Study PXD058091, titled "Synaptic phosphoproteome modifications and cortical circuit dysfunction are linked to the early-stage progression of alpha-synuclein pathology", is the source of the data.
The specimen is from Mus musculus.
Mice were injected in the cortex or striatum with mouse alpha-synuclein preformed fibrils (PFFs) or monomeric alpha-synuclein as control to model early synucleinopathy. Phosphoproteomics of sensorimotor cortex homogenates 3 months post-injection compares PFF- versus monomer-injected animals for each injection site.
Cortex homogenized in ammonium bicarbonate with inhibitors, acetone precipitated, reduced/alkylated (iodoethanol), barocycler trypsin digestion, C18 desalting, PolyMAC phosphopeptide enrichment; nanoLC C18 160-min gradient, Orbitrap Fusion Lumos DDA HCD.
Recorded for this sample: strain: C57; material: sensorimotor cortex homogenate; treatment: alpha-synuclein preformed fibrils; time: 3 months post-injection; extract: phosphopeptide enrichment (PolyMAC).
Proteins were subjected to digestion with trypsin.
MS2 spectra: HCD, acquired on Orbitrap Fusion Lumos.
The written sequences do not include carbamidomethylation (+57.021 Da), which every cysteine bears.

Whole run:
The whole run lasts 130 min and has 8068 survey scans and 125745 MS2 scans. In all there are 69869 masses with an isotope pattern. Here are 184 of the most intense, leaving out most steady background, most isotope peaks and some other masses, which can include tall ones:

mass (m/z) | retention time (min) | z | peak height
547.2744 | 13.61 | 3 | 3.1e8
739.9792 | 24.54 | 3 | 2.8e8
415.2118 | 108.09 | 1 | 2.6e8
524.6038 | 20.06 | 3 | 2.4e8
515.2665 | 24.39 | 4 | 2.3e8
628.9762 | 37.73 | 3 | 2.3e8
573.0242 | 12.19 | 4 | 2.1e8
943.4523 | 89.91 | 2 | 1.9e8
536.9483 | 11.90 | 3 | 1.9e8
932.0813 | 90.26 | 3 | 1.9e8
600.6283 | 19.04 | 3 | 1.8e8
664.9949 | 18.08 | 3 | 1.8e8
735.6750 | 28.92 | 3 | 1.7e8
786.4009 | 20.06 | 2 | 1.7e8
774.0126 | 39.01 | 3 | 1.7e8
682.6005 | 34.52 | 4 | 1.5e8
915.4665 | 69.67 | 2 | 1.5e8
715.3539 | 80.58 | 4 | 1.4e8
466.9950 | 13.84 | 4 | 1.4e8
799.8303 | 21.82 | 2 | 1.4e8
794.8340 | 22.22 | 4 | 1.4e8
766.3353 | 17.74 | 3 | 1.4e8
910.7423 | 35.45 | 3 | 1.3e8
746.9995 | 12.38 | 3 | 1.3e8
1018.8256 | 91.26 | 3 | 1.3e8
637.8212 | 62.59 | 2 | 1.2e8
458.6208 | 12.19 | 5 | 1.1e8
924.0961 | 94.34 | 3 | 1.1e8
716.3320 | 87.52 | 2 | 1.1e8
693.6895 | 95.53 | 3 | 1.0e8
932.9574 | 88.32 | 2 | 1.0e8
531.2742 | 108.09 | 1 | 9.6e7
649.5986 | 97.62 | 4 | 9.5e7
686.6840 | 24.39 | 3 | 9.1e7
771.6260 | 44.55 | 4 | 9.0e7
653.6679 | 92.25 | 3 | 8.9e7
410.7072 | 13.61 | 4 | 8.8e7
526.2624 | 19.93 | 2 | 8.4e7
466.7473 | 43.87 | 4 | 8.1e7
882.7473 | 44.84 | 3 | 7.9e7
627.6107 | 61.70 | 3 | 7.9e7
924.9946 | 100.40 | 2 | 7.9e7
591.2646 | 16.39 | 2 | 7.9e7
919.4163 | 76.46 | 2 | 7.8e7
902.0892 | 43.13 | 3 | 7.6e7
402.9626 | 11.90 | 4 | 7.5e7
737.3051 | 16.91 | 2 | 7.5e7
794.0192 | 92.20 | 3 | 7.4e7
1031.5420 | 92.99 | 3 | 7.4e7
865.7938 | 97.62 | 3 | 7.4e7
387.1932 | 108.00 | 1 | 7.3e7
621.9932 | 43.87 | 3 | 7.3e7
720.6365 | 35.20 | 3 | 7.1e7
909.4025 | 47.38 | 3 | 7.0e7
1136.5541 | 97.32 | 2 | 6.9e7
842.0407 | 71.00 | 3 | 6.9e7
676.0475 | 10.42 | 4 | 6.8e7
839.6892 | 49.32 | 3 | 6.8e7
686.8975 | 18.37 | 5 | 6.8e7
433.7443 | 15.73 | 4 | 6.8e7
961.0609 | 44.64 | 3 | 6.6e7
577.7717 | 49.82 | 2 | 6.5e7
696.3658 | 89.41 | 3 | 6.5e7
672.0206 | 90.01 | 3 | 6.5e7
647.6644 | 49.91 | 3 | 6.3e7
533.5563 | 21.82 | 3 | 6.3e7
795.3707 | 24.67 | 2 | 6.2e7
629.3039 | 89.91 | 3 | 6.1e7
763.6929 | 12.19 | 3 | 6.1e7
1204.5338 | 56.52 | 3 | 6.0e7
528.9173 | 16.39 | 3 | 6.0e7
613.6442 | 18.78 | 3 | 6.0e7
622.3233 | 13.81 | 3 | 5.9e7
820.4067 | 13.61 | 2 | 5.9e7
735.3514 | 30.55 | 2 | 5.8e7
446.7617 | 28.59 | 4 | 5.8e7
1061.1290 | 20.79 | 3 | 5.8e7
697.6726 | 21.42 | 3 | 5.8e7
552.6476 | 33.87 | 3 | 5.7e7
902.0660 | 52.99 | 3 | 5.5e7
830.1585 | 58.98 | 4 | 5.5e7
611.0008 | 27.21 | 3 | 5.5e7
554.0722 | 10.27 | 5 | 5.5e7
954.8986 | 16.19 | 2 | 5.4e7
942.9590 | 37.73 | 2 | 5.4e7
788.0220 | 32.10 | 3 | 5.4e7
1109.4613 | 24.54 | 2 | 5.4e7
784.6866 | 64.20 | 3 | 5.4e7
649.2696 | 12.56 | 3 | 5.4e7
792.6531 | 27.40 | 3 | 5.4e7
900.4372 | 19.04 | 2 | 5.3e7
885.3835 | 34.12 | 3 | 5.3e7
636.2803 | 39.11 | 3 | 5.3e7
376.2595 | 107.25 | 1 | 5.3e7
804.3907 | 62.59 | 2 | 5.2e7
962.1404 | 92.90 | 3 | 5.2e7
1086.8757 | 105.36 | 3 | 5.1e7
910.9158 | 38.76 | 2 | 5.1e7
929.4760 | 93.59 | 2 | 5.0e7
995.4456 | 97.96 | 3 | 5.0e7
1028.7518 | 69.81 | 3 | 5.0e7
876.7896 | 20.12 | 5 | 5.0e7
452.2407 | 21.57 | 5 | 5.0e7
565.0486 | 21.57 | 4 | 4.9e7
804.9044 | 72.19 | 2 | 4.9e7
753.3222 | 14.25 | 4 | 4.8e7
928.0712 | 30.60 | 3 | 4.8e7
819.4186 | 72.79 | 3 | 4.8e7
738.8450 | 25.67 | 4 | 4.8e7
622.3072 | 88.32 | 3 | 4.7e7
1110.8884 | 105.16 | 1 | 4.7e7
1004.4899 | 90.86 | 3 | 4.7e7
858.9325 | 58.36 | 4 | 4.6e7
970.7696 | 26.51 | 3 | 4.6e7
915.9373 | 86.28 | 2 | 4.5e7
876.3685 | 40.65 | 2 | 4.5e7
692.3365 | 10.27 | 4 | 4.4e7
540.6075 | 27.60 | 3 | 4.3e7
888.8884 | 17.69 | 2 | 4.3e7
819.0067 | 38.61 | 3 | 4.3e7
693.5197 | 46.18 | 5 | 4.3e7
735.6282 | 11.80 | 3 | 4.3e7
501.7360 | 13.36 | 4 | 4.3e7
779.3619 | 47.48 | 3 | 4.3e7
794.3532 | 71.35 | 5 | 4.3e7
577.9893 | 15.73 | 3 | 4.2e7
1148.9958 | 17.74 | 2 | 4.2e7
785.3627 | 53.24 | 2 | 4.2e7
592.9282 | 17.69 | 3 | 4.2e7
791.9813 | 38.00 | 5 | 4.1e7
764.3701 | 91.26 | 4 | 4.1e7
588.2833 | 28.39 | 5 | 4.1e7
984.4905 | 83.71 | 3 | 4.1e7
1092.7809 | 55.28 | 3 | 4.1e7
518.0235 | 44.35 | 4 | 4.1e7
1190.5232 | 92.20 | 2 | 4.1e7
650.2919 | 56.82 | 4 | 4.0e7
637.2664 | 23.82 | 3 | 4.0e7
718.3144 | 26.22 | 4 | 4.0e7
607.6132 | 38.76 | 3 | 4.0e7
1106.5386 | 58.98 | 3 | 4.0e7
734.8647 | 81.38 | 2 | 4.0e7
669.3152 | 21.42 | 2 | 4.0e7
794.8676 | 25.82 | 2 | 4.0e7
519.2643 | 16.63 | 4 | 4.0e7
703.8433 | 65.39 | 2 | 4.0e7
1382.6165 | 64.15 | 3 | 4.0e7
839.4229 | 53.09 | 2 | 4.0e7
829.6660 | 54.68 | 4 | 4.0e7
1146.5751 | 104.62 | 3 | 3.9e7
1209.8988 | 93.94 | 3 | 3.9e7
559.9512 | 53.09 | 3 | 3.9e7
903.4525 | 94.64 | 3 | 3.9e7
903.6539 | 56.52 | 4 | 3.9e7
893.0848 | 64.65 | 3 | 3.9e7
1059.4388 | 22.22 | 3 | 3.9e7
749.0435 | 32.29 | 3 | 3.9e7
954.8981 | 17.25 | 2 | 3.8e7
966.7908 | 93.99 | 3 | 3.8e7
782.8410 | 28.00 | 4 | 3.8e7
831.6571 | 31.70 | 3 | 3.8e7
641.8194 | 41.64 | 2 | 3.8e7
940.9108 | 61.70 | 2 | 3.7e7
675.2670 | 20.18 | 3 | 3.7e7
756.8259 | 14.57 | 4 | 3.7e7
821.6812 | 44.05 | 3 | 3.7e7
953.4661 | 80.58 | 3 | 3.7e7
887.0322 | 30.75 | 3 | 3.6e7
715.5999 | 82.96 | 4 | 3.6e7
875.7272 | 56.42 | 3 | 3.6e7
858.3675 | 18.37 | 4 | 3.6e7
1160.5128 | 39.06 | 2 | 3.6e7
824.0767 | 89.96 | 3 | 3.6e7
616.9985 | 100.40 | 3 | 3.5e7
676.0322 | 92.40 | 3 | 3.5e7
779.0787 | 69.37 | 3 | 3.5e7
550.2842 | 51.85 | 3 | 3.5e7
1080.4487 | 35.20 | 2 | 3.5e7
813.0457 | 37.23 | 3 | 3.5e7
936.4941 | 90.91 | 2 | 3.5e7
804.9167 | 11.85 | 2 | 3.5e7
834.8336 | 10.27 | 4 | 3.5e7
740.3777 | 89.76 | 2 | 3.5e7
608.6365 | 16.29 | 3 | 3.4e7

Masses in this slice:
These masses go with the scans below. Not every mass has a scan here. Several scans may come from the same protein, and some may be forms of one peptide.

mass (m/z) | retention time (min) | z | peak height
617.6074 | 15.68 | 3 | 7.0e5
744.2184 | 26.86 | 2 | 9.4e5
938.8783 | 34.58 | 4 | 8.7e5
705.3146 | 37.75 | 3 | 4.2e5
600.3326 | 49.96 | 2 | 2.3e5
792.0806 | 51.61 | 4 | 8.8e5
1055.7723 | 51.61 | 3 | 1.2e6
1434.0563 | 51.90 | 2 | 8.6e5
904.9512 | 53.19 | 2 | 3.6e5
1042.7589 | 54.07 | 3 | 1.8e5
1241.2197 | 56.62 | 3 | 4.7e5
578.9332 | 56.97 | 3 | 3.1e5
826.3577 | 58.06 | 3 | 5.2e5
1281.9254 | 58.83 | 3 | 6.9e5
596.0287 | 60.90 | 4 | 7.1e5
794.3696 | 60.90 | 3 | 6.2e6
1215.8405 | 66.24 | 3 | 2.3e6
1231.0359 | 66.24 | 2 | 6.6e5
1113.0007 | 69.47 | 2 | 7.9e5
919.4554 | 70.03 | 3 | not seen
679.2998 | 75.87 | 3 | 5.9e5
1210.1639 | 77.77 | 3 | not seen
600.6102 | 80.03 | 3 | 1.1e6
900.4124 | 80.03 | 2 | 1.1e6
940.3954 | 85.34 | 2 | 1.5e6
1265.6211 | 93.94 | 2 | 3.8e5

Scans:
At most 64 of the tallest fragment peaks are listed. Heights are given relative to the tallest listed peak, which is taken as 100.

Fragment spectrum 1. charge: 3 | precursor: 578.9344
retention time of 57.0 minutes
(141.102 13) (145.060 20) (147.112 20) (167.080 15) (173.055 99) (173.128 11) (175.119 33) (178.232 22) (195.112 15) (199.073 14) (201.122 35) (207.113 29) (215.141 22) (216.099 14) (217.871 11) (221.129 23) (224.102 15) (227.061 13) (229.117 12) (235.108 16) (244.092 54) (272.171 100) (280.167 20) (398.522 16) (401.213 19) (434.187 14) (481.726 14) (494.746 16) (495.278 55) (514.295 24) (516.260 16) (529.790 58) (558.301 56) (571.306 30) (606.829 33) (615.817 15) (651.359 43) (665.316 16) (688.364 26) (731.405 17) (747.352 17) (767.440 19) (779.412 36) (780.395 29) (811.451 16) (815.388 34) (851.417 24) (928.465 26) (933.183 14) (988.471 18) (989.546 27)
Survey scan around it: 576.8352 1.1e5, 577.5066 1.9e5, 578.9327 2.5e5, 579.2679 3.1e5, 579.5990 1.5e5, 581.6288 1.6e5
Peptide call: DGAYATS[+79.9663]PLQHLEPR, high, 98%
Protein: RIKEN cDNA B630019K06 gene (B630019K06Rik, Q7TNS5)
Interpreted peaks:
145.060 → a2
173.055 → b2
175.119 → y1
207.113 → int. AY-CO
216.099 → a3
235.108 → int. AY
244.092 → b3
272.171 → y2
401.213 → y3
495.278 → y8^2
514.295 → y4
529.790 → y9-H3PO4^2
651.359 → y5
779.412 → y6
989.546 → y8

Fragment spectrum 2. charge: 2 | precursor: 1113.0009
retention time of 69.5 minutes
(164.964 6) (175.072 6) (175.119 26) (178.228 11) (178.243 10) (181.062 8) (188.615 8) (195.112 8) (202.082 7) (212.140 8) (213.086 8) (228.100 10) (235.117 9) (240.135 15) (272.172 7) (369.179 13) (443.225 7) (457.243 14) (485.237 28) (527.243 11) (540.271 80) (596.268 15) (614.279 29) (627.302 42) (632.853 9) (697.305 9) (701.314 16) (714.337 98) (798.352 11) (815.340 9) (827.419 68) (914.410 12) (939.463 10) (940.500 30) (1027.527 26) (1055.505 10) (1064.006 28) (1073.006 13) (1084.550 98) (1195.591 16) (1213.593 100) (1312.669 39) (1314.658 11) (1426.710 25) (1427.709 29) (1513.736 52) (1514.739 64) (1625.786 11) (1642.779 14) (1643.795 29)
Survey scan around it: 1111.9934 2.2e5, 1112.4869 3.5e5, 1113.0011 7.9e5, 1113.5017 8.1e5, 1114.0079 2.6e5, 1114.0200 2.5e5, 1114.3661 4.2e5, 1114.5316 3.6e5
Peptide call: SSAGS[+79.9663]LESNVEGSIISSPHMR, medium, 65%; SS[+79.9663]AGSLESNVEGSIISSPHMR, very low, 20%; S[+79.9663]SAGSLESNVEGSIISSPHMR, very low, 10%
Same sequence; the site is what is uncertain.
Protein: IQ motif and Sec7 domain 1 (Iqsec1, E9PUA3)
Interpreted peaks under the best match:
175.072 → b2
175.119 → y1
202.082 → int. SN
228.100 → b3-H2O
235.117 → int. PH
443.225 → y3
485.237 → b6-H3PO4
540.271 → y4
614.279 → b7-H3PO4
627.302 → y5
697.305 → y6-NH3
701.314 → b8-H3PO4
714.337 → y6
815.340 → b9-H3PO4
827.419 → y7
914.410 → b10-H3PO4
940.500 → y8
1027.527 → y9
1064.006 → prec-H3PO4^2
1084.550 → y10
1195.591 → y11-H2O
1213.593 → y11
1312.669 → y12
1426.710 → y13
1427.709 → y13 isotope
1513.736 → y14
1514.739 → y14 isotope
1642.779 → y15

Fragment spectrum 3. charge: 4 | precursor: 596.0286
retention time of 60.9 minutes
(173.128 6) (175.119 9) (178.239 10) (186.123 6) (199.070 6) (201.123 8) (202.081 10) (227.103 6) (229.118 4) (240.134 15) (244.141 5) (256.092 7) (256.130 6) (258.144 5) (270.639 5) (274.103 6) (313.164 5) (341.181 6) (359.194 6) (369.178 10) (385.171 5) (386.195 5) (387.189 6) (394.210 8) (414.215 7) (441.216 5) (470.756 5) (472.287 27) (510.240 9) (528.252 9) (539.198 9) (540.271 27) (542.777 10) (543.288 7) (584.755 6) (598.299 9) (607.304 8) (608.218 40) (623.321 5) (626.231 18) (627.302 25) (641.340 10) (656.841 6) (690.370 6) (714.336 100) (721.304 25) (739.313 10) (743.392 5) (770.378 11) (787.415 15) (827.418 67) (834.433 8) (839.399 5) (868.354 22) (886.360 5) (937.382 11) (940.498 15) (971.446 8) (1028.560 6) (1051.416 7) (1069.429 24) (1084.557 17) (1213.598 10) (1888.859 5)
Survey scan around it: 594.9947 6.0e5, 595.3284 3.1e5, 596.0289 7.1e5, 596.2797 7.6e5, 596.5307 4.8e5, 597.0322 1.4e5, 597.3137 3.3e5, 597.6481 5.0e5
Peptide call: RSS[+79.9663]AGSLESNVEGSIISSPHMR, fairly high, 85%; RS[+79.9663]SAGSLESNVEGSIISSPHMR, very low, 10%
Same sequence; the site is what is uncertain.
Protein: IQ motif and Sec7 domain 1 (Iqsec1, E9PUA3)
Interpreted peaks under the best match:
173.128 → int. SL-CO
175.119 → y1
201.123 → int. SL
202.081 → int. SN
229.118 → int. VE
240.134 → int. GSL-H2O
244.141 → b2
256.092 → int. EGS-H2O
258.144 → int. GSL
270.639 → y4^2
274.103 → int. EGS
313.164 → b3-H3PO4
387.189 → int. GSLE
414.215 → y7^2
441.216 → b5-H3PO4
470.756 → y8^2
528.252 → b6-H3PO4
539.198 → b5
540.271 → y4
542.777 → y10^2
584.755 → b11^2
598.299 → y11-H2O^2
607.304 → y11^2
608.218 → b6-H2O
626.231 → b6
627.302 → y5
641.340 → b7-H3PO4
656.841 → y12^2
714.336 → y6
721.304 → b14^2
739.313 → b7
770.378 → b8-H3PO4
827.418 → y7
868.354 → b8
937.382 → b9-H2O
940.498 → y8
971.446 → b10-H3PO4
1051.416 → b10-H2O
1069.429 → b10
1084.557 → y10
1213.598 → y11

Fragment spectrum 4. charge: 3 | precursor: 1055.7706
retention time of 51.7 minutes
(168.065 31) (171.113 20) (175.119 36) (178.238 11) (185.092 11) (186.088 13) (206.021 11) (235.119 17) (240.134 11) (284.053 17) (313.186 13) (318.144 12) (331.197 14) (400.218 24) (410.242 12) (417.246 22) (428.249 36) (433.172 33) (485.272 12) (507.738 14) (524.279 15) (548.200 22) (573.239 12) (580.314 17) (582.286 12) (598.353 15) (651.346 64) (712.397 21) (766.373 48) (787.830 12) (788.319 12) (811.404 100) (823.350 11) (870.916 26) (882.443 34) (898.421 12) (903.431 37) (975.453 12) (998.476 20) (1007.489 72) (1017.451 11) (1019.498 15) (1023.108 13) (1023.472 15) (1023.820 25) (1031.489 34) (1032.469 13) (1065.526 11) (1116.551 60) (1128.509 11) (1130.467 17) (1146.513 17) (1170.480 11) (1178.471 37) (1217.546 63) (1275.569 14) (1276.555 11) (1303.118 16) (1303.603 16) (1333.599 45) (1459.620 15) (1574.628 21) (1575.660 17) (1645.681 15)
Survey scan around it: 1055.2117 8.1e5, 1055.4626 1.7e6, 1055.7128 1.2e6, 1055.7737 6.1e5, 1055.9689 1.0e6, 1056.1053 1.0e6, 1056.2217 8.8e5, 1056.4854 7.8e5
Peptide call: GLKEGINPGYDDYADS[+79.9663]DEDQHDAYLER, high, 99%
Protein: FACT complex subunit SSRP1 (Ssrp1, Q08943)
Interpreted peaks:
171.113 → b2
175.119 → y1
318.144 → int. PGY
400.218 → y3-NH3
410.242 → b4-H2O
417.246 → y3
428.249 → b4
433.172 → int. PGYD
485.272 → b5
507.738 → y8-NH3^2
548.200 → int. PGYDD
580.314 → y4
598.353 → b6
651.346 → y5
712.397 → b7
766.373 → y6
787.830 → y13-H3PO4^2
903.431 → y7
1023.108 → prec-H3PO4^3
1031.489 → y8
1128.509 → y9-H2O
1146.513 → y9
1178.471 → y20-H3PO4^2
1275.569 → y10
1459.620 → y12-H3PO4
1574.628 → y13-H3PO4
1645.681 → y14-H3PO4

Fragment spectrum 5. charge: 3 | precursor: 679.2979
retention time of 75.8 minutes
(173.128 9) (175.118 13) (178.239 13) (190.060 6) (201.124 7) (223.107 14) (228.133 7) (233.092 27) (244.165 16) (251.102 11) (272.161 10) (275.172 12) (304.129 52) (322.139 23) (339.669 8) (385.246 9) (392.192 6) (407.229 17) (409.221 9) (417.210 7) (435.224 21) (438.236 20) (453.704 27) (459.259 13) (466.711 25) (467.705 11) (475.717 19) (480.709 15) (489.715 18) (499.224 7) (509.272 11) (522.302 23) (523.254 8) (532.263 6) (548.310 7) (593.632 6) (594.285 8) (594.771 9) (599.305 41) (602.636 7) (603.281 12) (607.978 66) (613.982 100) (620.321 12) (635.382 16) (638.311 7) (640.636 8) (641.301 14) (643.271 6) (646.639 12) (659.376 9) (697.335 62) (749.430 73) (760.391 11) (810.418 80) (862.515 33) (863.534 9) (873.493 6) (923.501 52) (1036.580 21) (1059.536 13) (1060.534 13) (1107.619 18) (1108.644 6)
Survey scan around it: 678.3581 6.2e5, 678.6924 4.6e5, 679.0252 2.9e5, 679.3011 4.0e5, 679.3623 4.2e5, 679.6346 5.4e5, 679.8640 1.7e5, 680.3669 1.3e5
Peptide call: RDQATS[+79.9663]MS[+79.9663]HINLLFSR, low, 50%; RDQAT[+79.9663]SMS[+79.9663]HINLLFSR, low, 40%
Same sequence; the site is what is uncertain.
Protein: Family with sequence similarity 171, member A1 (Fam171a1, A2ATK9)
Interpreted peaks under the best match:
175.118 → y1
392.192 → y3-NH3
409.221 → y3
522.302 → y4
635.382 → y5
641.301 → b6-H3PO4
646.639 → prec-H3PO4^3
749.430 → y6
862.515 → y7

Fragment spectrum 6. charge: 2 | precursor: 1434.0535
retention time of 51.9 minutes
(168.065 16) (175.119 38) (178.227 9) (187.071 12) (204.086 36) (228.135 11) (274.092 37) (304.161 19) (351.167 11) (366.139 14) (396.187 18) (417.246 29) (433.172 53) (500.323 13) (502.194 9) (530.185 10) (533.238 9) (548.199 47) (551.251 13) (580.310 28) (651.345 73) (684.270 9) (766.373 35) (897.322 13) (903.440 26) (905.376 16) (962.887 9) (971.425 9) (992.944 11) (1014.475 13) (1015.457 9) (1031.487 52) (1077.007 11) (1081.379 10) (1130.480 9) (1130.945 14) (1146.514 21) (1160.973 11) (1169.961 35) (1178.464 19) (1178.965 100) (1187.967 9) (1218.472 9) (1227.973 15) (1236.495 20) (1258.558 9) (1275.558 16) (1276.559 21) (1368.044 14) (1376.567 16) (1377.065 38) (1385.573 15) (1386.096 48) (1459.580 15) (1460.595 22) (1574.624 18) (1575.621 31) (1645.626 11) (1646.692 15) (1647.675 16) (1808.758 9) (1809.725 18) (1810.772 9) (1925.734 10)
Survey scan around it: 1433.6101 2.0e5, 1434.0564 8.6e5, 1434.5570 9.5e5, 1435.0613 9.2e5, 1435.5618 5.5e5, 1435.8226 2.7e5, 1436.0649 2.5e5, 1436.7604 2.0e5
Compared with scan 4, this peptide measures about 298.20 Da lighter. The peaks in common include that scan's y3, y4, y5, y6, y7, y8, y9 and y10. Shifted by that mass: that scan's b5 to 187.071 (b2 here).
Peptide call: EGINPGYDDYADS[+79.9663]DEDQHDAYLER, high, 98%
Protein: FACT complex subunit SSRP1 (Ssrp1, Q08943)
Interpreted peaks:
175.119 → y1
187.071 → b2
304.161 → y2
396.187 → b4-H2O
417.246 → y3
433.172 → int. PGYD
548.199 → int. PGYDD
551.251 → b6-NH3
580.310 → y4
651.345 → y5
766.373 → y6
903.440 → y7
1031.487 → y8
1146.514 → y9
1178.464 → b11-NH3
1275.558 → y10
1276.559 → y10 isotope
1574.624 → y13-H3PO4
1575.621 → y13-H3PO4 isotope

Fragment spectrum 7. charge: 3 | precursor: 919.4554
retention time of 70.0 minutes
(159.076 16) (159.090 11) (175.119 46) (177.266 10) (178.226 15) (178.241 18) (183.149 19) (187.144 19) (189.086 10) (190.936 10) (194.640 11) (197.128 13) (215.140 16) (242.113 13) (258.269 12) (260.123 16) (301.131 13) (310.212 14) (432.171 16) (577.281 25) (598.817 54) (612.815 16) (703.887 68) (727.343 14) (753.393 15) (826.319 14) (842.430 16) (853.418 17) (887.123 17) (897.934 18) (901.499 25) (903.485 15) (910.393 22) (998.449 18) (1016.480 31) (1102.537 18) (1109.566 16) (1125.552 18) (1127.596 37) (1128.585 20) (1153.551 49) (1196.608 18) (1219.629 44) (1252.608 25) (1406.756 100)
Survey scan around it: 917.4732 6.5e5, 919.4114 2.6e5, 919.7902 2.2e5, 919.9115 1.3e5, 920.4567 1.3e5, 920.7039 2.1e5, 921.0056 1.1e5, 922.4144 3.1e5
Peptide call: LTIQEHMYHVPLS[+79.9663]PEKEQLLDR, fairly high, 90%
Protein: Family with sequence similarity 171, member A1 (Fam171a1, A2ATK9)
Interpreted peaks:
175.119 → y1
187.144 → a2
197.128 → b2-H2O
215.140 → b2
310.212 → b3-H2O
577.281 → b9^2
598.817 → y10-H3PO4^2
703.887 → y12-H3PO4^2
853.418 → b7
901.499 → y7
903.485 → y15-H3PO4^2
1016.480 → b8
1125.552 → a9
1127.596 → y9
1128.585 → b19-H3PO4^2
1153.551 → b9
1196.608 → y10-H3PO4
1252.608 → b10
1406.756 → y12-H3PO4

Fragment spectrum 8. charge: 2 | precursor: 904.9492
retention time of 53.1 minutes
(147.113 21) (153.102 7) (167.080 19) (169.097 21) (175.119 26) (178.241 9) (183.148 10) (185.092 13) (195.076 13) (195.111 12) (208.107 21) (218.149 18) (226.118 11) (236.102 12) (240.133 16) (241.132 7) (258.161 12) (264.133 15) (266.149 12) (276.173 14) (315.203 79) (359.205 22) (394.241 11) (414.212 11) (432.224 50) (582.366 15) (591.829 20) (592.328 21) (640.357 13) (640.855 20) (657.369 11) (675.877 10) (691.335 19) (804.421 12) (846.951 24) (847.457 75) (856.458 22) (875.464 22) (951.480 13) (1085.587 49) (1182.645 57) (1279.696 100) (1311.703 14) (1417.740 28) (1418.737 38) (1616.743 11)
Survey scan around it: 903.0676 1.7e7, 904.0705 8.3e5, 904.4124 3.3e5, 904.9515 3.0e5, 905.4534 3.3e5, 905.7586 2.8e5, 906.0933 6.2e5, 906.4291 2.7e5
Peptide call: KFSS[+79.9663]PPPLAIGTSSPSR, medium, 80%; KFS[+79.9663]SPPPLAIGTSSPSR, very low, 15%
Same sequence; the site is what is uncertain.
Protein: Ras-specific guanine nucleotide-releasing factor 1 (Rasgrf1, P27671)
Interpreted peaks under the best match:
167.080 → int. SP-H2O
175.119 → y1
185.092 → int. SP
195.111 → int. PP
258.161 → b2-H2O
276.173 → b2
359.205 → y3
432.224 → b4-H3PO4
591.829 → y12^2
592.328 → y12^2 isotope
640.357 → y13^2
691.335 → y7
804.421 → y8
875.464 → y9
1085.587 → y11
1182.645 → y12
1279.696 → y13
1616.743 → b16-H2O

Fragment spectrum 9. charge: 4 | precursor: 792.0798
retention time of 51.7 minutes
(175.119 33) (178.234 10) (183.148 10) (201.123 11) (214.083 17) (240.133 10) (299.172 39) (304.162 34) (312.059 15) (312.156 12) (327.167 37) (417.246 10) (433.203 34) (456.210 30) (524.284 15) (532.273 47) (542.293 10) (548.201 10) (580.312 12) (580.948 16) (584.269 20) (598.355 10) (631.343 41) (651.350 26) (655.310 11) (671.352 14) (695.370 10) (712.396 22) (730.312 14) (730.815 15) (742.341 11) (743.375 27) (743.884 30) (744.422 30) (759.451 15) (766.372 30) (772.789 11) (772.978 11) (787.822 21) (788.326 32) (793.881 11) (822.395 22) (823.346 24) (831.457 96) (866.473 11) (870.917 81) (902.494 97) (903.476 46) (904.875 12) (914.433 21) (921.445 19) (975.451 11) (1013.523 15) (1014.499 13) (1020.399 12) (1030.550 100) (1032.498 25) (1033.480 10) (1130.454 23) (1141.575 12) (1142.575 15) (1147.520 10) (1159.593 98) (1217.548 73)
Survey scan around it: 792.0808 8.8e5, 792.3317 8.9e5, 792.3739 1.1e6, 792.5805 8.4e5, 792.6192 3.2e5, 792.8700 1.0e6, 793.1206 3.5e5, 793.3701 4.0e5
Same neutral mass as scan 4, at another charge and at about the same time. The peaks in common include that scan's b6, b7, y1, y3, y4, y5 and y6.
Peptide call: GLKEGINPGYDDYADS[+79.9663]DEDQHDAYLER, fairly high, 90%
Protein: FACT complex subunit SSRP1 (Ssrp1, Q08943)
Interpreted peaks:
175.119 → y1
304.162 → y2
417.246 → y3
580.312 → y4
598.355 → b6
651.350 → y5
695.370 → b7-NH3
712.396 → b7
730.312 → y12-H3PO4^2
730.815 → y12-H3PO4^2 isotope
766.372 → y6
787.822 → prec-NH3^4
823.346 → y14-H3PO4^2
866.473 → b9
904.875 → y15-H3PO4^2

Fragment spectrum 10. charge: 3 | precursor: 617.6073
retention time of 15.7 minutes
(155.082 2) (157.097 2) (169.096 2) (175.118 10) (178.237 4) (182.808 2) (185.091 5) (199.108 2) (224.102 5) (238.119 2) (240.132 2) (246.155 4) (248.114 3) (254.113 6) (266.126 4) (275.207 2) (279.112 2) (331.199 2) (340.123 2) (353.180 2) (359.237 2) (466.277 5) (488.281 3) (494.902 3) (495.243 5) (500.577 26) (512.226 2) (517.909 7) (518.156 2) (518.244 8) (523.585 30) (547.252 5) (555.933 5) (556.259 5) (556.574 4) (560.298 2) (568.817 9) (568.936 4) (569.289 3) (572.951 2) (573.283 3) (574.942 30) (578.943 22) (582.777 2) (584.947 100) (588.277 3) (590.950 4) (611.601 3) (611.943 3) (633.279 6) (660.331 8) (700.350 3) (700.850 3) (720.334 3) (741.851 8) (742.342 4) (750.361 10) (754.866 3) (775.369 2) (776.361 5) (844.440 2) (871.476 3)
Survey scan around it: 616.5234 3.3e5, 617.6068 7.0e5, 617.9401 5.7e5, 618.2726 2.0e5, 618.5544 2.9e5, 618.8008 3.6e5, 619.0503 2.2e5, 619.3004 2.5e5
Peptide call: SPS[+79.9663]PGRREEDGDELAR, fairly high, 90%; S[+79.9663]PSPGRREEDGDELAR, very low, 5%
Same sequence; the site is what is uncertain.
Protein: Oxygen-dependent coproporphyrinogen-III oxidase, mitochondrial (Cpox, P36552)
Interpreted peaks under the best match:
155.082 → int. PG
157.097 → a2
175.118 → y1
185.091 → b2
246.155 → y2
254.113 → b3-H3PO4
359.237 → y3
488.281 → y4
500.577 → y13^3
547.252 → b10-H3PO4^2
584.947 → prec-H3PO4^3
611.601 → prec-H2O^3
633.279 → b12-H3PO4^2
660.331 → y6
741.851 → y13-NH3^2
750.361 → y13^2

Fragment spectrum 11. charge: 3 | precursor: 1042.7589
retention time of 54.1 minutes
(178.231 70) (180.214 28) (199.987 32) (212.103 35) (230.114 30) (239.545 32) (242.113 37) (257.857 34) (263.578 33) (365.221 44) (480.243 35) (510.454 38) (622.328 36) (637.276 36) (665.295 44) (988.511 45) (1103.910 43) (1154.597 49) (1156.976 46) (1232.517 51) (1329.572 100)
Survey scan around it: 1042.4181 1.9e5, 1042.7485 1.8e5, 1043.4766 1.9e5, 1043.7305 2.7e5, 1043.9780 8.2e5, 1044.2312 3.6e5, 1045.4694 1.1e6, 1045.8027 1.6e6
Peptide call: no confident match

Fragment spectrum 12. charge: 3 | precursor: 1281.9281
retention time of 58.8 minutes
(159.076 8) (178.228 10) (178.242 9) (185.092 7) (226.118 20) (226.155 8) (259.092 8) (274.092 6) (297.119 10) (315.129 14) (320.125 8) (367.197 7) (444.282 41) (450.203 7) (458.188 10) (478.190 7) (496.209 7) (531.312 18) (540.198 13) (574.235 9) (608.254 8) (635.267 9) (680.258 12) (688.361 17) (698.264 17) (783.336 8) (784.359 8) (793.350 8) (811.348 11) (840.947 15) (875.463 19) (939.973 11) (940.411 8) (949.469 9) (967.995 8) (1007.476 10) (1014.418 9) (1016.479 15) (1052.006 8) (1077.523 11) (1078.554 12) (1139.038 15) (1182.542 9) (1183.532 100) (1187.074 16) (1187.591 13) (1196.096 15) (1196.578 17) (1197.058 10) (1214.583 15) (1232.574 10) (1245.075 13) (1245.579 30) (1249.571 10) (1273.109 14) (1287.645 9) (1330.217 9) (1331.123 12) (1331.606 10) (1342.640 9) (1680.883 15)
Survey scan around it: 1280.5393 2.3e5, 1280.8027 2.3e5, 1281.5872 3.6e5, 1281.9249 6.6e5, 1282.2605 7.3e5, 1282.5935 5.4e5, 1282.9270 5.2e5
Peptide call: SASSYSDIEEIATPDSSAPSS[+79.9663]PKLQHGSTETASPSIK picked at isotope +1, fairly high, 85%
Protein: Neuron navigator 1 (Nav1, Q8CH77)
Interpreted peaks:
159.076 → b2
185.092 → int. PS
226.155 → int. PK
259.092 → int. EE
315.129 → b4-H2O
444.282 → y4
458.188 → int. PDSSA
478.190 → b5-H2O
496.209 → b5
531.312 → y5
680.258 → b7-H2O
698.264 → b7
793.350 → b8-H2O
811.348 → b8
840.947 → y16^2
875.463 → y17-H3PO4^2
1007.476 → y19-H2O^2
1016.479 → y19^2
1052.006 → y20^2
1077.523 → y11
1139.038 → y22^2
1196.096 → y24-H3PO4^2
1196.578 → y23^2
1214.583 → y12
1245.075 → y24^2
1245.579 → y24^2 isotope
1331.123 → y26^2
1342.640 → y13
1680.883 → y16

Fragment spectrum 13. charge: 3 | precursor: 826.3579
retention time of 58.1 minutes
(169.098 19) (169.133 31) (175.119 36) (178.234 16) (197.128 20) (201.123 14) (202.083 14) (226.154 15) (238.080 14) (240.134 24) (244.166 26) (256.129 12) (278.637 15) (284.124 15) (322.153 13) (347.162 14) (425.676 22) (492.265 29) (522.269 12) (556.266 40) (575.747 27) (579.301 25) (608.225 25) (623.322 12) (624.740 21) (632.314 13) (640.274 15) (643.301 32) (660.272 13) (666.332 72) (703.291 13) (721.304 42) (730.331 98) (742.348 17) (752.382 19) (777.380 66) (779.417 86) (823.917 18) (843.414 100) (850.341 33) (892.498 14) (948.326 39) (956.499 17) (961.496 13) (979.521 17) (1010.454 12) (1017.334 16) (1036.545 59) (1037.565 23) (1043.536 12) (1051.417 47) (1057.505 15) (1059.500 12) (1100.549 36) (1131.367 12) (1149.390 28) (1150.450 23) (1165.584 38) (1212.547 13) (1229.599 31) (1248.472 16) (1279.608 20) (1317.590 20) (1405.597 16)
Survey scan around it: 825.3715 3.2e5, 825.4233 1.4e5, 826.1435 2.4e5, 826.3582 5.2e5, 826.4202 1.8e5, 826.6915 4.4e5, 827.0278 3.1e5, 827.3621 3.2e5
Peptide call: RS[+79.9663]SAGS[+79.9663]LESNVEGSIISSPHM[+15.9949]R, low, 40%; RSS[+79.9663]AGS[+79.9663]LESNVEGSIISSPHM[+15.9949]R, low, 40%; RS[+79.9663]S[+79.9663]AGSLESNVEGSIISSPHM[+15.9949]R, very low, 20%
Same sequence; the site is what is uncertain.
Protein: IQ motif and Sec7 domain 1 (Iqsec1, E9PUA3)
Interpreted peaks under the best match:
175.119 → y1
201.123 → int. SI
202.083 → int. SN
278.637 → y4^2
322.153 → y2
425.676 → b8-H3PO4^2
492.265 → y4-CH4SO
522.269 → y9^2
556.266 → y4
575.747 → b11-H3PO4^2
579.301 → y5-CH4SO
608.225 → b6-H3PO4
624.740 → b11^2
640.274 → b12-H3PO4^2
643.301 → y5
666.332 → y6-CH4SO
721.304 → b7-H3PO4
730.331 → y6
779.417 → y7-CH4SO
843.414 → y7
850.341 → b8-H3PO4
892.498 → y8-CH4SO
948.326 → b8
956.499 → y8
1017.334 → b9-H2O
1043.536 → y9
1051.417 → b10-H3PO4
1100.549 → y10
1131.367 → b10-H2O
1149.390 → b10
1212.547 → y11-NH3
1229.599 → y11
1248.472 → b11

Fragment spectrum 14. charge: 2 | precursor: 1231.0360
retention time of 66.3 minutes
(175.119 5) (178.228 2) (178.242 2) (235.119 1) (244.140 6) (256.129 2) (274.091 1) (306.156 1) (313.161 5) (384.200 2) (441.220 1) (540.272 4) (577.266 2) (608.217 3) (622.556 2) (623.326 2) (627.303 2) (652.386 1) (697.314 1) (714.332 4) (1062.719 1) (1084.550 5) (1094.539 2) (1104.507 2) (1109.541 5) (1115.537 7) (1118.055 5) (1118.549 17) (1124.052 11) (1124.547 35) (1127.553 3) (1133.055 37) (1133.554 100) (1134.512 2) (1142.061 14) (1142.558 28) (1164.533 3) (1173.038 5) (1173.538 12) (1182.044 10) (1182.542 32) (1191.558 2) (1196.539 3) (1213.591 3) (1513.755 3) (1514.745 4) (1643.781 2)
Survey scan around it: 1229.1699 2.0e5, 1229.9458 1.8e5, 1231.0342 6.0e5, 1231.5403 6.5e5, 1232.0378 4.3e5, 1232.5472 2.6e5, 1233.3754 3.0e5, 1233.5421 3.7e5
Compared with scan 3, the neutral mass is about 79.97 Da heavier. The peaks in common include that scan's b2, y1, y4, y5, y6, y10 and y11.
Peptide call: RSS[+79.9663]AGS[+79.9663]LESNVEGSIISSPHMR, medium, 70%; RS[+79.9663]SAGS[+79.9663]LESNVEGSIISSPHMR, very low, 10%; RSS[+79.9663]AGSLES[+79.9663]NVEGSIISSPHMR, very low, 5%
Same sequence; the site is what is uncertain.
Protein: IQ motif and Sec7 domain 1 (Iqsec1, E9PUA3)
Interpreted peaks under the best match:
175.119 → y1
244.140 → b2
306.156 → y2
313.161 → b3-H3PO4
384.200 → b4-H3PO4
441.220 → b5-H3PO4
540.272 → y4
608.217 → b6-H3PO4
627.303 → y5
697.314 → y6-NH3
714.332 → y6
1084.550 → y10
1182.044 → prec-H3PO4^2
1213.591 → y11
1513.755 → y14
1514.745 → y14 isotope

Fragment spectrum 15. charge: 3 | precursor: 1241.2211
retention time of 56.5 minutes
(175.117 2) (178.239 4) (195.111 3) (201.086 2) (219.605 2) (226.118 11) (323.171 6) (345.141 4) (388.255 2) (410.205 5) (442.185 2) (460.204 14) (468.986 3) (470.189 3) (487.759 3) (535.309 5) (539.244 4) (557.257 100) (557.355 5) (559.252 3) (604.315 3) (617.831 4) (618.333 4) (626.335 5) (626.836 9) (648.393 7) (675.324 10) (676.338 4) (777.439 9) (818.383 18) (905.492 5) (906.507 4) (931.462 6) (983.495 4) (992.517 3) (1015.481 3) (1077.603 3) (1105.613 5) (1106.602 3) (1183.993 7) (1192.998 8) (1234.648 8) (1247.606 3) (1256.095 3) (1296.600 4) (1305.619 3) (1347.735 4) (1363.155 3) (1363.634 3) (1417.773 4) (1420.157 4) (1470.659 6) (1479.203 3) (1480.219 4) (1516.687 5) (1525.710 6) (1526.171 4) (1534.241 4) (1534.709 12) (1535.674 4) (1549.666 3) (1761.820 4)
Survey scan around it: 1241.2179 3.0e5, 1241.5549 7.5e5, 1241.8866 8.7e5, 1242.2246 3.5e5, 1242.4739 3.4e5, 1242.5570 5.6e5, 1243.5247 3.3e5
Peptide call: RQLHIEGASLELS[+79.9663]DDDTESKTSDVNDTQPPQSE, low, 40%; RQLHIEGASLELSDDDTESKTS[+79.9663]DVNDTQPPQSE, very low, 15%; RQLHIEGASLELSDDDTES[+79.9663]KTSDVNDTQPPQSE, very low, 15%; RQLHIEGASLELSDDDTESKT[+79.9663]SDVNDTQPPQSE, very low, 10%
Same sequence; the site is what is uncertain.
Protein: Myosin-10 (Myh10, Q61879), if the peptide is right
Interpreted peaks under the best match:
195.111 → int. PP
226.118 → int. QP
323.171 → int. QPP
345.141 → y3-H2O
410.205 → int. PPQS
442.185 → y4-H2O
460.204 → y4
487.759 → b9-H2O^2
535.309 → b4
539.244 → y5-H2O
557.257 → y5
617.831 → b11^2
618.333 → b11^2 isotope
648.393 → b5
777.439 → b6
905.492 → b8
992.517 → b9
1105.613 → b10
1234.648 → b11
1347.735 → b12
1761.820 → b16-H3PO4

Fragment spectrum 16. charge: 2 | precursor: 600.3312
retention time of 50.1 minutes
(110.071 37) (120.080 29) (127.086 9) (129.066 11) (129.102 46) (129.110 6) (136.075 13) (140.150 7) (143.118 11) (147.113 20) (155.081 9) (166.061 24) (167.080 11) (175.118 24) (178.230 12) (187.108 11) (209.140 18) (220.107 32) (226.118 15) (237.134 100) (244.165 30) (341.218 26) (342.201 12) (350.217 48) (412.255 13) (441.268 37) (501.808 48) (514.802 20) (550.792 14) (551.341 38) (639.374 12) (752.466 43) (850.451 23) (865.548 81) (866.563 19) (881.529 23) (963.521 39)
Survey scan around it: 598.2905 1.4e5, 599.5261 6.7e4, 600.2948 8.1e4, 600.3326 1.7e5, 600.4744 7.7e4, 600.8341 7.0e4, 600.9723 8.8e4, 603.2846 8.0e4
Peptide call: VHLIVQVS[+79.9663]PK, high, 99%
Protein: Neurotrimin (Ntm, Q99PJ0)
Interpreted peaks:
110.071 → imm H
129.102 → y1-H2O
147.113 → y1
209.140 → a2
237.134 → b2
244.165 → y2
341.218 → int. IVQ
350.217 → b3
412.255 → y4-H3PO4
501.808 → y9-H3PO4^2
550.792 → y9^2
551.341 → prec-H3PO4^2
639.374 → y6-H3PO4
752.466 → y7-H3PO4
850.451 → y7
865.548 → y8-H3PO4
963.521 → y8

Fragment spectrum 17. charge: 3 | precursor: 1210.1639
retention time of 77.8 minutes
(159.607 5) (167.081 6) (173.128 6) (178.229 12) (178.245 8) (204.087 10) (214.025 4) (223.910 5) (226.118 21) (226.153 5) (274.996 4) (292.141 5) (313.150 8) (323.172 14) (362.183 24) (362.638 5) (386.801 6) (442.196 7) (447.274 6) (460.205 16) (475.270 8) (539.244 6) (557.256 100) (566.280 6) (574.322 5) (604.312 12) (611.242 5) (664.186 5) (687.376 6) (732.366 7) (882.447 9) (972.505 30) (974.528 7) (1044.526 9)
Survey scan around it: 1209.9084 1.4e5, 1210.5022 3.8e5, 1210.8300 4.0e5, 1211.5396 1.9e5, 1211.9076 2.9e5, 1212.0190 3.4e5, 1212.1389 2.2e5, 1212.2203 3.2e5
Peptide call: unidentified

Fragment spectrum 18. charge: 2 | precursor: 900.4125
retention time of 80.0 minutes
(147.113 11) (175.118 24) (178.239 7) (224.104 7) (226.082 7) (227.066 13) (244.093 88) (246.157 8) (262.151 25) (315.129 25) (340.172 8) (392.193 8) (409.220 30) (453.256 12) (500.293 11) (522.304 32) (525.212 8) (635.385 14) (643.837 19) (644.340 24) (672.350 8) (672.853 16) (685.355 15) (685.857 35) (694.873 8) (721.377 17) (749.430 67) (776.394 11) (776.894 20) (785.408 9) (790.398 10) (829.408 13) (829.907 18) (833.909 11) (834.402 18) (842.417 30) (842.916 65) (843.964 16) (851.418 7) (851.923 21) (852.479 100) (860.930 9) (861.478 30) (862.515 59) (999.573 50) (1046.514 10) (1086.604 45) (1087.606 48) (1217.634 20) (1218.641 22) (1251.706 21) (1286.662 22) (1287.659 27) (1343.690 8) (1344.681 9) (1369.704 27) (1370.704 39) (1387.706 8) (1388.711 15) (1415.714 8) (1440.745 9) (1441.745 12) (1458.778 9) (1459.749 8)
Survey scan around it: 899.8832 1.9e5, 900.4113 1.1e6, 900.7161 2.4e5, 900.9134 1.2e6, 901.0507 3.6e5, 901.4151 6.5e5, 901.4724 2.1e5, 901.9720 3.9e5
Peptide call: DQATS[+79.9663]MSHINLLFSR, high, 98%
Protein: Family with sequence similarity 171, member A1 (Fam171a1, A2ATK9)
Interpreted peaks:
175.118 → y1
226.082 → b2-H2O
227.066 → b2-NH3
244.093 → b2
262.151 → y2
315.129 → b3
392.193 → y3-NH3
409.220 → y3
500.293 → y8^2
522.304 → y4
635.385 → y5
643.837 → y11-H3PO4^2
644.340 → y11-H3PO4^2 isotope
749.430 → y6
851.418 → prec-H3PO4^2
862.515 → y7
999.573 → y8
1086.604 → y9
1087.606 → y9 isotope
1217.634 → y10
1218.641 → y10 isotope
1286.662 → y11-H3PO4
1287.659 → y11-H3PO4 isotope
1387.706 → y12-H3PO4

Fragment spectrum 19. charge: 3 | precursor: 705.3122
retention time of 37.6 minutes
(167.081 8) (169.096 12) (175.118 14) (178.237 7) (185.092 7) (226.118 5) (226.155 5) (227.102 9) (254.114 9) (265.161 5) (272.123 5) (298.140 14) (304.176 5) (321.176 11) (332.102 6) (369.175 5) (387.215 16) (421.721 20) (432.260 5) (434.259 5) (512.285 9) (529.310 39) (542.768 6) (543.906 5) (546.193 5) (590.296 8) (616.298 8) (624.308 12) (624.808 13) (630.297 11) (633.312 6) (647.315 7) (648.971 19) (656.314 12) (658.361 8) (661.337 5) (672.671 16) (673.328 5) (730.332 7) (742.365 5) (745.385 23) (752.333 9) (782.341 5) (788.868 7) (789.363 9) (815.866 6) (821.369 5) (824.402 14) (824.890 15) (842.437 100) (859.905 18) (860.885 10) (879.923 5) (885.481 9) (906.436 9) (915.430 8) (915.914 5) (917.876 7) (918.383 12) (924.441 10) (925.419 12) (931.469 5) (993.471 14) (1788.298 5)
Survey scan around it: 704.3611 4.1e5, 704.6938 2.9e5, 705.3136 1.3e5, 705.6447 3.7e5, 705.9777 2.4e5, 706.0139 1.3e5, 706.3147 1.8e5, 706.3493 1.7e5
Peptide call: APEAAVS[+79.9663]DDGKSDDELLSSK, fairly high, 90%
Protein: Neuron navigator 1 (Nav1, Q8CH77)
Interpreted peaks:
169.096 → b2
298.140 → b3
321.176 → y3
369.175 → b4
434.259 → y4
647.315 → y12^2
788.868 → y15-H3PO4^2
789.363 → y15-H3PO4^2 isotope
859.905 → y17-H3PO4^2
906.436 → y8
993.471 → y9

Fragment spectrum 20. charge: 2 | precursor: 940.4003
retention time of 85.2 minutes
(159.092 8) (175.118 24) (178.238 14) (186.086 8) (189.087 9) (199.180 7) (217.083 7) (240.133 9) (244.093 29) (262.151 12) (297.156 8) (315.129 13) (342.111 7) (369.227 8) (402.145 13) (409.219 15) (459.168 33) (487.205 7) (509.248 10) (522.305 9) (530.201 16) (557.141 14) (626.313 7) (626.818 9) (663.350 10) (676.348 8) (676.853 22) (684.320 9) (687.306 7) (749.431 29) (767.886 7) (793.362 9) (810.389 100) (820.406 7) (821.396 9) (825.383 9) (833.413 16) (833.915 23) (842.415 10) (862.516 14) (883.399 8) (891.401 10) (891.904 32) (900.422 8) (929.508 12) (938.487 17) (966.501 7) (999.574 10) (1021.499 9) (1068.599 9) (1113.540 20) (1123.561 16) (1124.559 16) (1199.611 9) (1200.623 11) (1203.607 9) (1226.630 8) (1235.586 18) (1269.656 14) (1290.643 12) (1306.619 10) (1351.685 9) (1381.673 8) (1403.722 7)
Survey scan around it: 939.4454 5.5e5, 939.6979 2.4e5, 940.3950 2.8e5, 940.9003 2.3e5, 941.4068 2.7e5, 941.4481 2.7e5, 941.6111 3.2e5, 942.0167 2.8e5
Peptide call: DQATS[+79.9663]MS[+79.9663]HINLLFSR, low, 45%; DQAT[+79.9663]SMS[+79.9663]HINLLFSR, low, 40%; DQAT[+79.9663]S[+79.9663]MSHINLLFSR, very low, 5%
Same sequence; the site is what is uncertain.
Protein: Family with sequence similarity 171, member A1 (Fam171a1, A2ATK9)
Interpreted peaks under the best match:
175.118 → y1
244.093 → b2
262.151 → y2
315.129 → b3
409.219 → y3
522.305 → y4
687.306 → b12-H3PO4^2
749.431 → y6
862.516 → y7
891.401 → prec-H3PO4^2
999.574 → y8
1068.599 → y9-H3PO4

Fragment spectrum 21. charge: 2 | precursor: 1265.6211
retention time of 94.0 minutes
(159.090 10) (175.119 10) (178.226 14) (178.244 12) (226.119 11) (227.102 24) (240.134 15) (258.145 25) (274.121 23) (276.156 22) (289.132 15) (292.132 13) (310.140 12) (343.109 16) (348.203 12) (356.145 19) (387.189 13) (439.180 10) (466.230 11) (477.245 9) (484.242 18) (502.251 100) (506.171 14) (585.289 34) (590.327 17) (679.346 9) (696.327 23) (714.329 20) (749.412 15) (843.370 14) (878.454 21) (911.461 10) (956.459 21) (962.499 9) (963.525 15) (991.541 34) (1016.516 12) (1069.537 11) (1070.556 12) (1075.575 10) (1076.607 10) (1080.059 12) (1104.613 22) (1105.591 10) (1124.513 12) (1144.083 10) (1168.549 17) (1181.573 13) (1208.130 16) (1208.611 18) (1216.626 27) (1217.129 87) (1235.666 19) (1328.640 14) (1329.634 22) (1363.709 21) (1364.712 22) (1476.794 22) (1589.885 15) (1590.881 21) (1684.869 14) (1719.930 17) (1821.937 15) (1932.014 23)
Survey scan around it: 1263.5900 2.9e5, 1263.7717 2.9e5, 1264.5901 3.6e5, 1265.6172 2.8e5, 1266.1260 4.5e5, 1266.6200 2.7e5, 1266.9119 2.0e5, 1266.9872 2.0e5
Peptide call: ICKPLHELIMQLLEET[+79.9663]PEEK, high, 99%
Protein: Platelet-activating factor acetylhydrolase IB subunit alpha2 (Pafah1b2, Q61206)
Interpreted peaks:
227.102 → int. PE
258.145 → y2-H2O
274.121 → b2
276.156 → y2
289.132 → int. CK
348.203 → int. PLH
356.145 → int. PEE
387.189 → y3-H2O
477.245 → int. PLHE
484.242 → y4-H2O
502.251 → y4
585.289 → y5-H3PO4
590.327 → int. PLHEL
714.329 → y6-H3PO4
749.412 → b6
843.370 → y7-H3PO4
878.454 → b7
956.459 → y8-H3PO4
991.541 → b8
1069.537 → y9-H3PO4
1080.059 → y18-H3PO4^2
1104.613 → b9
1216.626 → prec-H3PO4^2
1235.666 → b10
1328.640 → y11-H3PO4
1329.634 → y11-H3PO4 isotope
1363.709 → b11
1364.712 → b11 isotope
1476.794 → b12
1589.885 → b13
1590.881 → b13 isotope

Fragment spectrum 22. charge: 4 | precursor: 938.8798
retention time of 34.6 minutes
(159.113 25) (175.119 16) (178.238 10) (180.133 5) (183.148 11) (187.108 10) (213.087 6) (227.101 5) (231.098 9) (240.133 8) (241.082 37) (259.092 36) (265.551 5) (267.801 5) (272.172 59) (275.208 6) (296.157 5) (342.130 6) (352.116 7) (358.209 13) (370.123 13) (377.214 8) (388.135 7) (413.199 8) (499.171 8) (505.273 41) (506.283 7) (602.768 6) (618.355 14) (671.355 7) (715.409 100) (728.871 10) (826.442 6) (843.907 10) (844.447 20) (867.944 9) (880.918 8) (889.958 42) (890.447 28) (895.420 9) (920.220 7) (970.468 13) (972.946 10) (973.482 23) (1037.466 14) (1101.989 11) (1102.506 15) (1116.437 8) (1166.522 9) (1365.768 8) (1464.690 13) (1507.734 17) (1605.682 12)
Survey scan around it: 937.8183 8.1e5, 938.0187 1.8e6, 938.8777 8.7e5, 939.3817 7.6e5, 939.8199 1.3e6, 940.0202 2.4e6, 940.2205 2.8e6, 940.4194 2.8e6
Peptide call: SVS[+79.9663]ETSEDKKDEESDEEEEEEEEEEPLGATTR picked at isotope +1, very low, 30%; SVSETS[+79.9663]EDKKDEESDEEEEEEEEEEPLGATTR picked at isotope +1, very low, 20%; SVSET[+79.9663]SEDKKDEESDEEEEEEEEEEPLGATTR picked at isotope +1, very low, 15%; SVSETSEDKKDEES[+79.9663]DEEEEEEEEEEPLGATTR picked at isotope +1, very low, 15%
Same sequence; the site is what is uncertain.
Protein: Biorientation of chromosomes in cell division protein 1-like 1 (Bod1l, E9Q6J5)
Interpreted peaks under the best match:
159.113 → a2
175.119 → y1
187.108 → b2
358.209 → y7^2
370.123 → int. EEE-H2O
377.214 → y3
388.135 → int. EEE
505.273 → y5
618.355 → y6
715.409 → y7
826.442 → y8-H2O
844.447 → y8
973.482 → y9

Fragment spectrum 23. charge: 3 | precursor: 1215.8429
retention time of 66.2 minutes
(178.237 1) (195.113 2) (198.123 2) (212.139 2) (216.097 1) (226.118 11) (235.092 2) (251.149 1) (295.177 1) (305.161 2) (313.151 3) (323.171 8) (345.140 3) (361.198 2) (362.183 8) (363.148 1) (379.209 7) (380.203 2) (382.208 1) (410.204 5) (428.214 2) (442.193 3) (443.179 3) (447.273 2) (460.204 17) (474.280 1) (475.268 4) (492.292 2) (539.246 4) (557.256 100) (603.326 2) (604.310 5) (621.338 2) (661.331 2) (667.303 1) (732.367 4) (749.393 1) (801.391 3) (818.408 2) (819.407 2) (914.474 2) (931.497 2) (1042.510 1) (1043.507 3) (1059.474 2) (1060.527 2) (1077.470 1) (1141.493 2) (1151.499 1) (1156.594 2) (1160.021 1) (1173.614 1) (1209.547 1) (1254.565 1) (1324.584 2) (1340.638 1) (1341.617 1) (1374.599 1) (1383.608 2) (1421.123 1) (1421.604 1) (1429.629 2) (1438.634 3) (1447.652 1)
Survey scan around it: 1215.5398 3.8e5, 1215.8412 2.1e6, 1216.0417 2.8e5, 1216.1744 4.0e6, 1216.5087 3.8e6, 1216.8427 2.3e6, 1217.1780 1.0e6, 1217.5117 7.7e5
Peptide call: QLHIEGAS[+79.9663]LELSDDDTESKTS[+79.9663]DVNDTQPPQSE, very low, 20%; QLHIEGAS[+79.9663]LELS[+79.9663]DDDTESKTSDVNDTQPPQSE, very low, 20%; QLHIEGAS[+79.9663]LELSDDDTES[+79.9663]KTSDVNDTQPPQSE, very low, 15%; QLHIEGAS[+79.9663]LELSDDDTESKT[+79.9663]SDVNDTQPPQSE, very low, 10%
Same sequence; the site is what is uncertain.
Protein: Myosin-10 (Myh10, Q61879), if the peptide is right
Interpreted peaks under the best match:
195.113 → int. PP
198.123 → int. QP-CO
216.097 → int. QS
226.118 → int. QP
235.092 → y2
251.149 → int. LH
313.151 → int. PQS
323.171 → int. QPP
345.140 → y3-H2O
361.198 → b3-H2O
362.183 → b3-NH3
363.148 → y3
379.209 → b3
410.204 → int. PPQS
442.193 → y4-H2O
443.179 → y4-NH3
460.204 → y4
474.280 → b4-H2O
475.268 → b4-NH3
492.292 → b4
539.246 → y5-H2O
557.256 → y5
603.326 → b5-H2O
604.310 → b5-NH3
621.338 → b5
661.331 → b6-NH3
667.303 → y6-H2O
732.367 → b7-NH3
749.393 → b7
818.408 → b8-H3PO4
819.407 → b8-H3PO4 isotope
931.497 → b9-H3PO4
1141.493 → b10-NH3
1254.565 → b11-NH3
1341.617 → b12-NH3

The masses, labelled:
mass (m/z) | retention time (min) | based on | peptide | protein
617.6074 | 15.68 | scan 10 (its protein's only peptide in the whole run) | SPS[+79.9663]PGRREEDGDELAR (site uncertain) | Cpox (rests on one peptide)
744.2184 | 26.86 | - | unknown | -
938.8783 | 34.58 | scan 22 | SVS[+79.9663]ETSEDKKDEESDEEEEEEEEEEPLGATTR picked at isotope +1 (site uncertain) | Bod1l
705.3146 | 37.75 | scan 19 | APEAAVS[+79.9663]DDGKSDDELLSSK | Nav1
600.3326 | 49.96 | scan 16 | VHLIVQVS[+79.9663]PK | Ntm
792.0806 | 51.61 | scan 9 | GLKEGINPGYDDYADS[+79.9663]DEDQHDAYLER | Ssrp1
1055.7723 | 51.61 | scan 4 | GLKEGINPGYDDYADS[+79.9663]DEDQHDAYLER | Ssrp1
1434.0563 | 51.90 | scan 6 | EGINPGYDDYADS[+79.9663]DEDQHDAYLER | Ssrp1
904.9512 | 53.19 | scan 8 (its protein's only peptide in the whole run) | KFSS[+79.9663]PPPLAIGTSSPSR (site uncertain) | Rasgrf1 (rests on one peptide)
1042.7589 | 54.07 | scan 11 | unknown | -
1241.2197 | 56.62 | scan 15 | RQLHIEGASLELS[+79.9663]DDDTESKTSDVNDTQPPQSE (only a guess) | Myh10, if the peptide is right
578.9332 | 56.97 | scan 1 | DGAYATS[+79.9663]PLQHLEPR | RIKEN cDNA B630019K06 gene (Q7TNS5)
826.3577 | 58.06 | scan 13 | RS[+79.9663]SAGS[+79.9663]LESNVEGSIISSPHM[+15.9949]R (site uncertain) | Iqsec1
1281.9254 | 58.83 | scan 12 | SASSYSDIEEIATPDSSAPSS[+79.9663]PKLQHGSTETASPSIK picked at isotope +1 | Nav1
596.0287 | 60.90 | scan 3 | RSS[+79.9663]AGSLESNVEGSIISSPHMR (site uncertain) | Iqsec1
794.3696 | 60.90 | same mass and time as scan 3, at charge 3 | RSS[+79.9663]AGSLESNVEGSIISSPHMR (site uncertain) | Iqsec1
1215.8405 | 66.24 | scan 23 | QLHIEGAS[+79.9663]LELSDDDTESKTS[+79.9663]DVNDTQPPQSE (only a guess) | Myh10, if the peptide is right
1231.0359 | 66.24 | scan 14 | RSS[+79.9663]AGS[+79.9663]LESNVEGSIISSPHMR (site uncertain) | Iqsec1
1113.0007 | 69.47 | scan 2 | SSAGS[+79.9663]LESNVEGSIISSPHMR (site uncertain) | Iqsec1
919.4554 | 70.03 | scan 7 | LTIQEHMYHVPLS[+79.9663]PEKEQLLDR | Fam171a1
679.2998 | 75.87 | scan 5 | RDQATS[+79.9663]MS[+79.9663]HINLLFSR (site uncertain) | Fam171a1
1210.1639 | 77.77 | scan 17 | unknown | -
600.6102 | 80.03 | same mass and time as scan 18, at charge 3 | DQATS[+79.9663]MSHINLLFSR | Fam171a1
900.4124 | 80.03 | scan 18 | DQATS[+79.9663]MSHINLLFSR | Fam171a1
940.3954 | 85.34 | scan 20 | DQATS[+79.9663]MS[+79.9663]HINLLFSR (site uncertain) | Fam171a1
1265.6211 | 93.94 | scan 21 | ICKPLHELIMQLLEET[+79.9663]PEEK | Pafah1b2

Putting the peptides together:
- Scans 2, 3, 13 and 14: 2 peptides of IQ motif and Sec7 domain 1 (Iqsec1, E9PUA3). These scans cover residues 922-943 of its 1099 residues.
- Scans 4, 6 and 9: 2 peptides of FACT complex subunit SSRP1 (Ssrp1, Q08943). These scans cover residues 429-455 of its 708 residues.
- Scans 5, 7, 18 and 20: 3 peptides of Family with sequence similarity 171, member A1 (Fam171a1, A2ATK9). These scans cover residues 353-368 and 513-534 of its 892 residues.
- Scans 12 and 19: 2 peptides of Neuron navigator 1 (Nav1, Q8CH77). These scans cover residues 191-210 and 1231-1267 of its 1875 residues.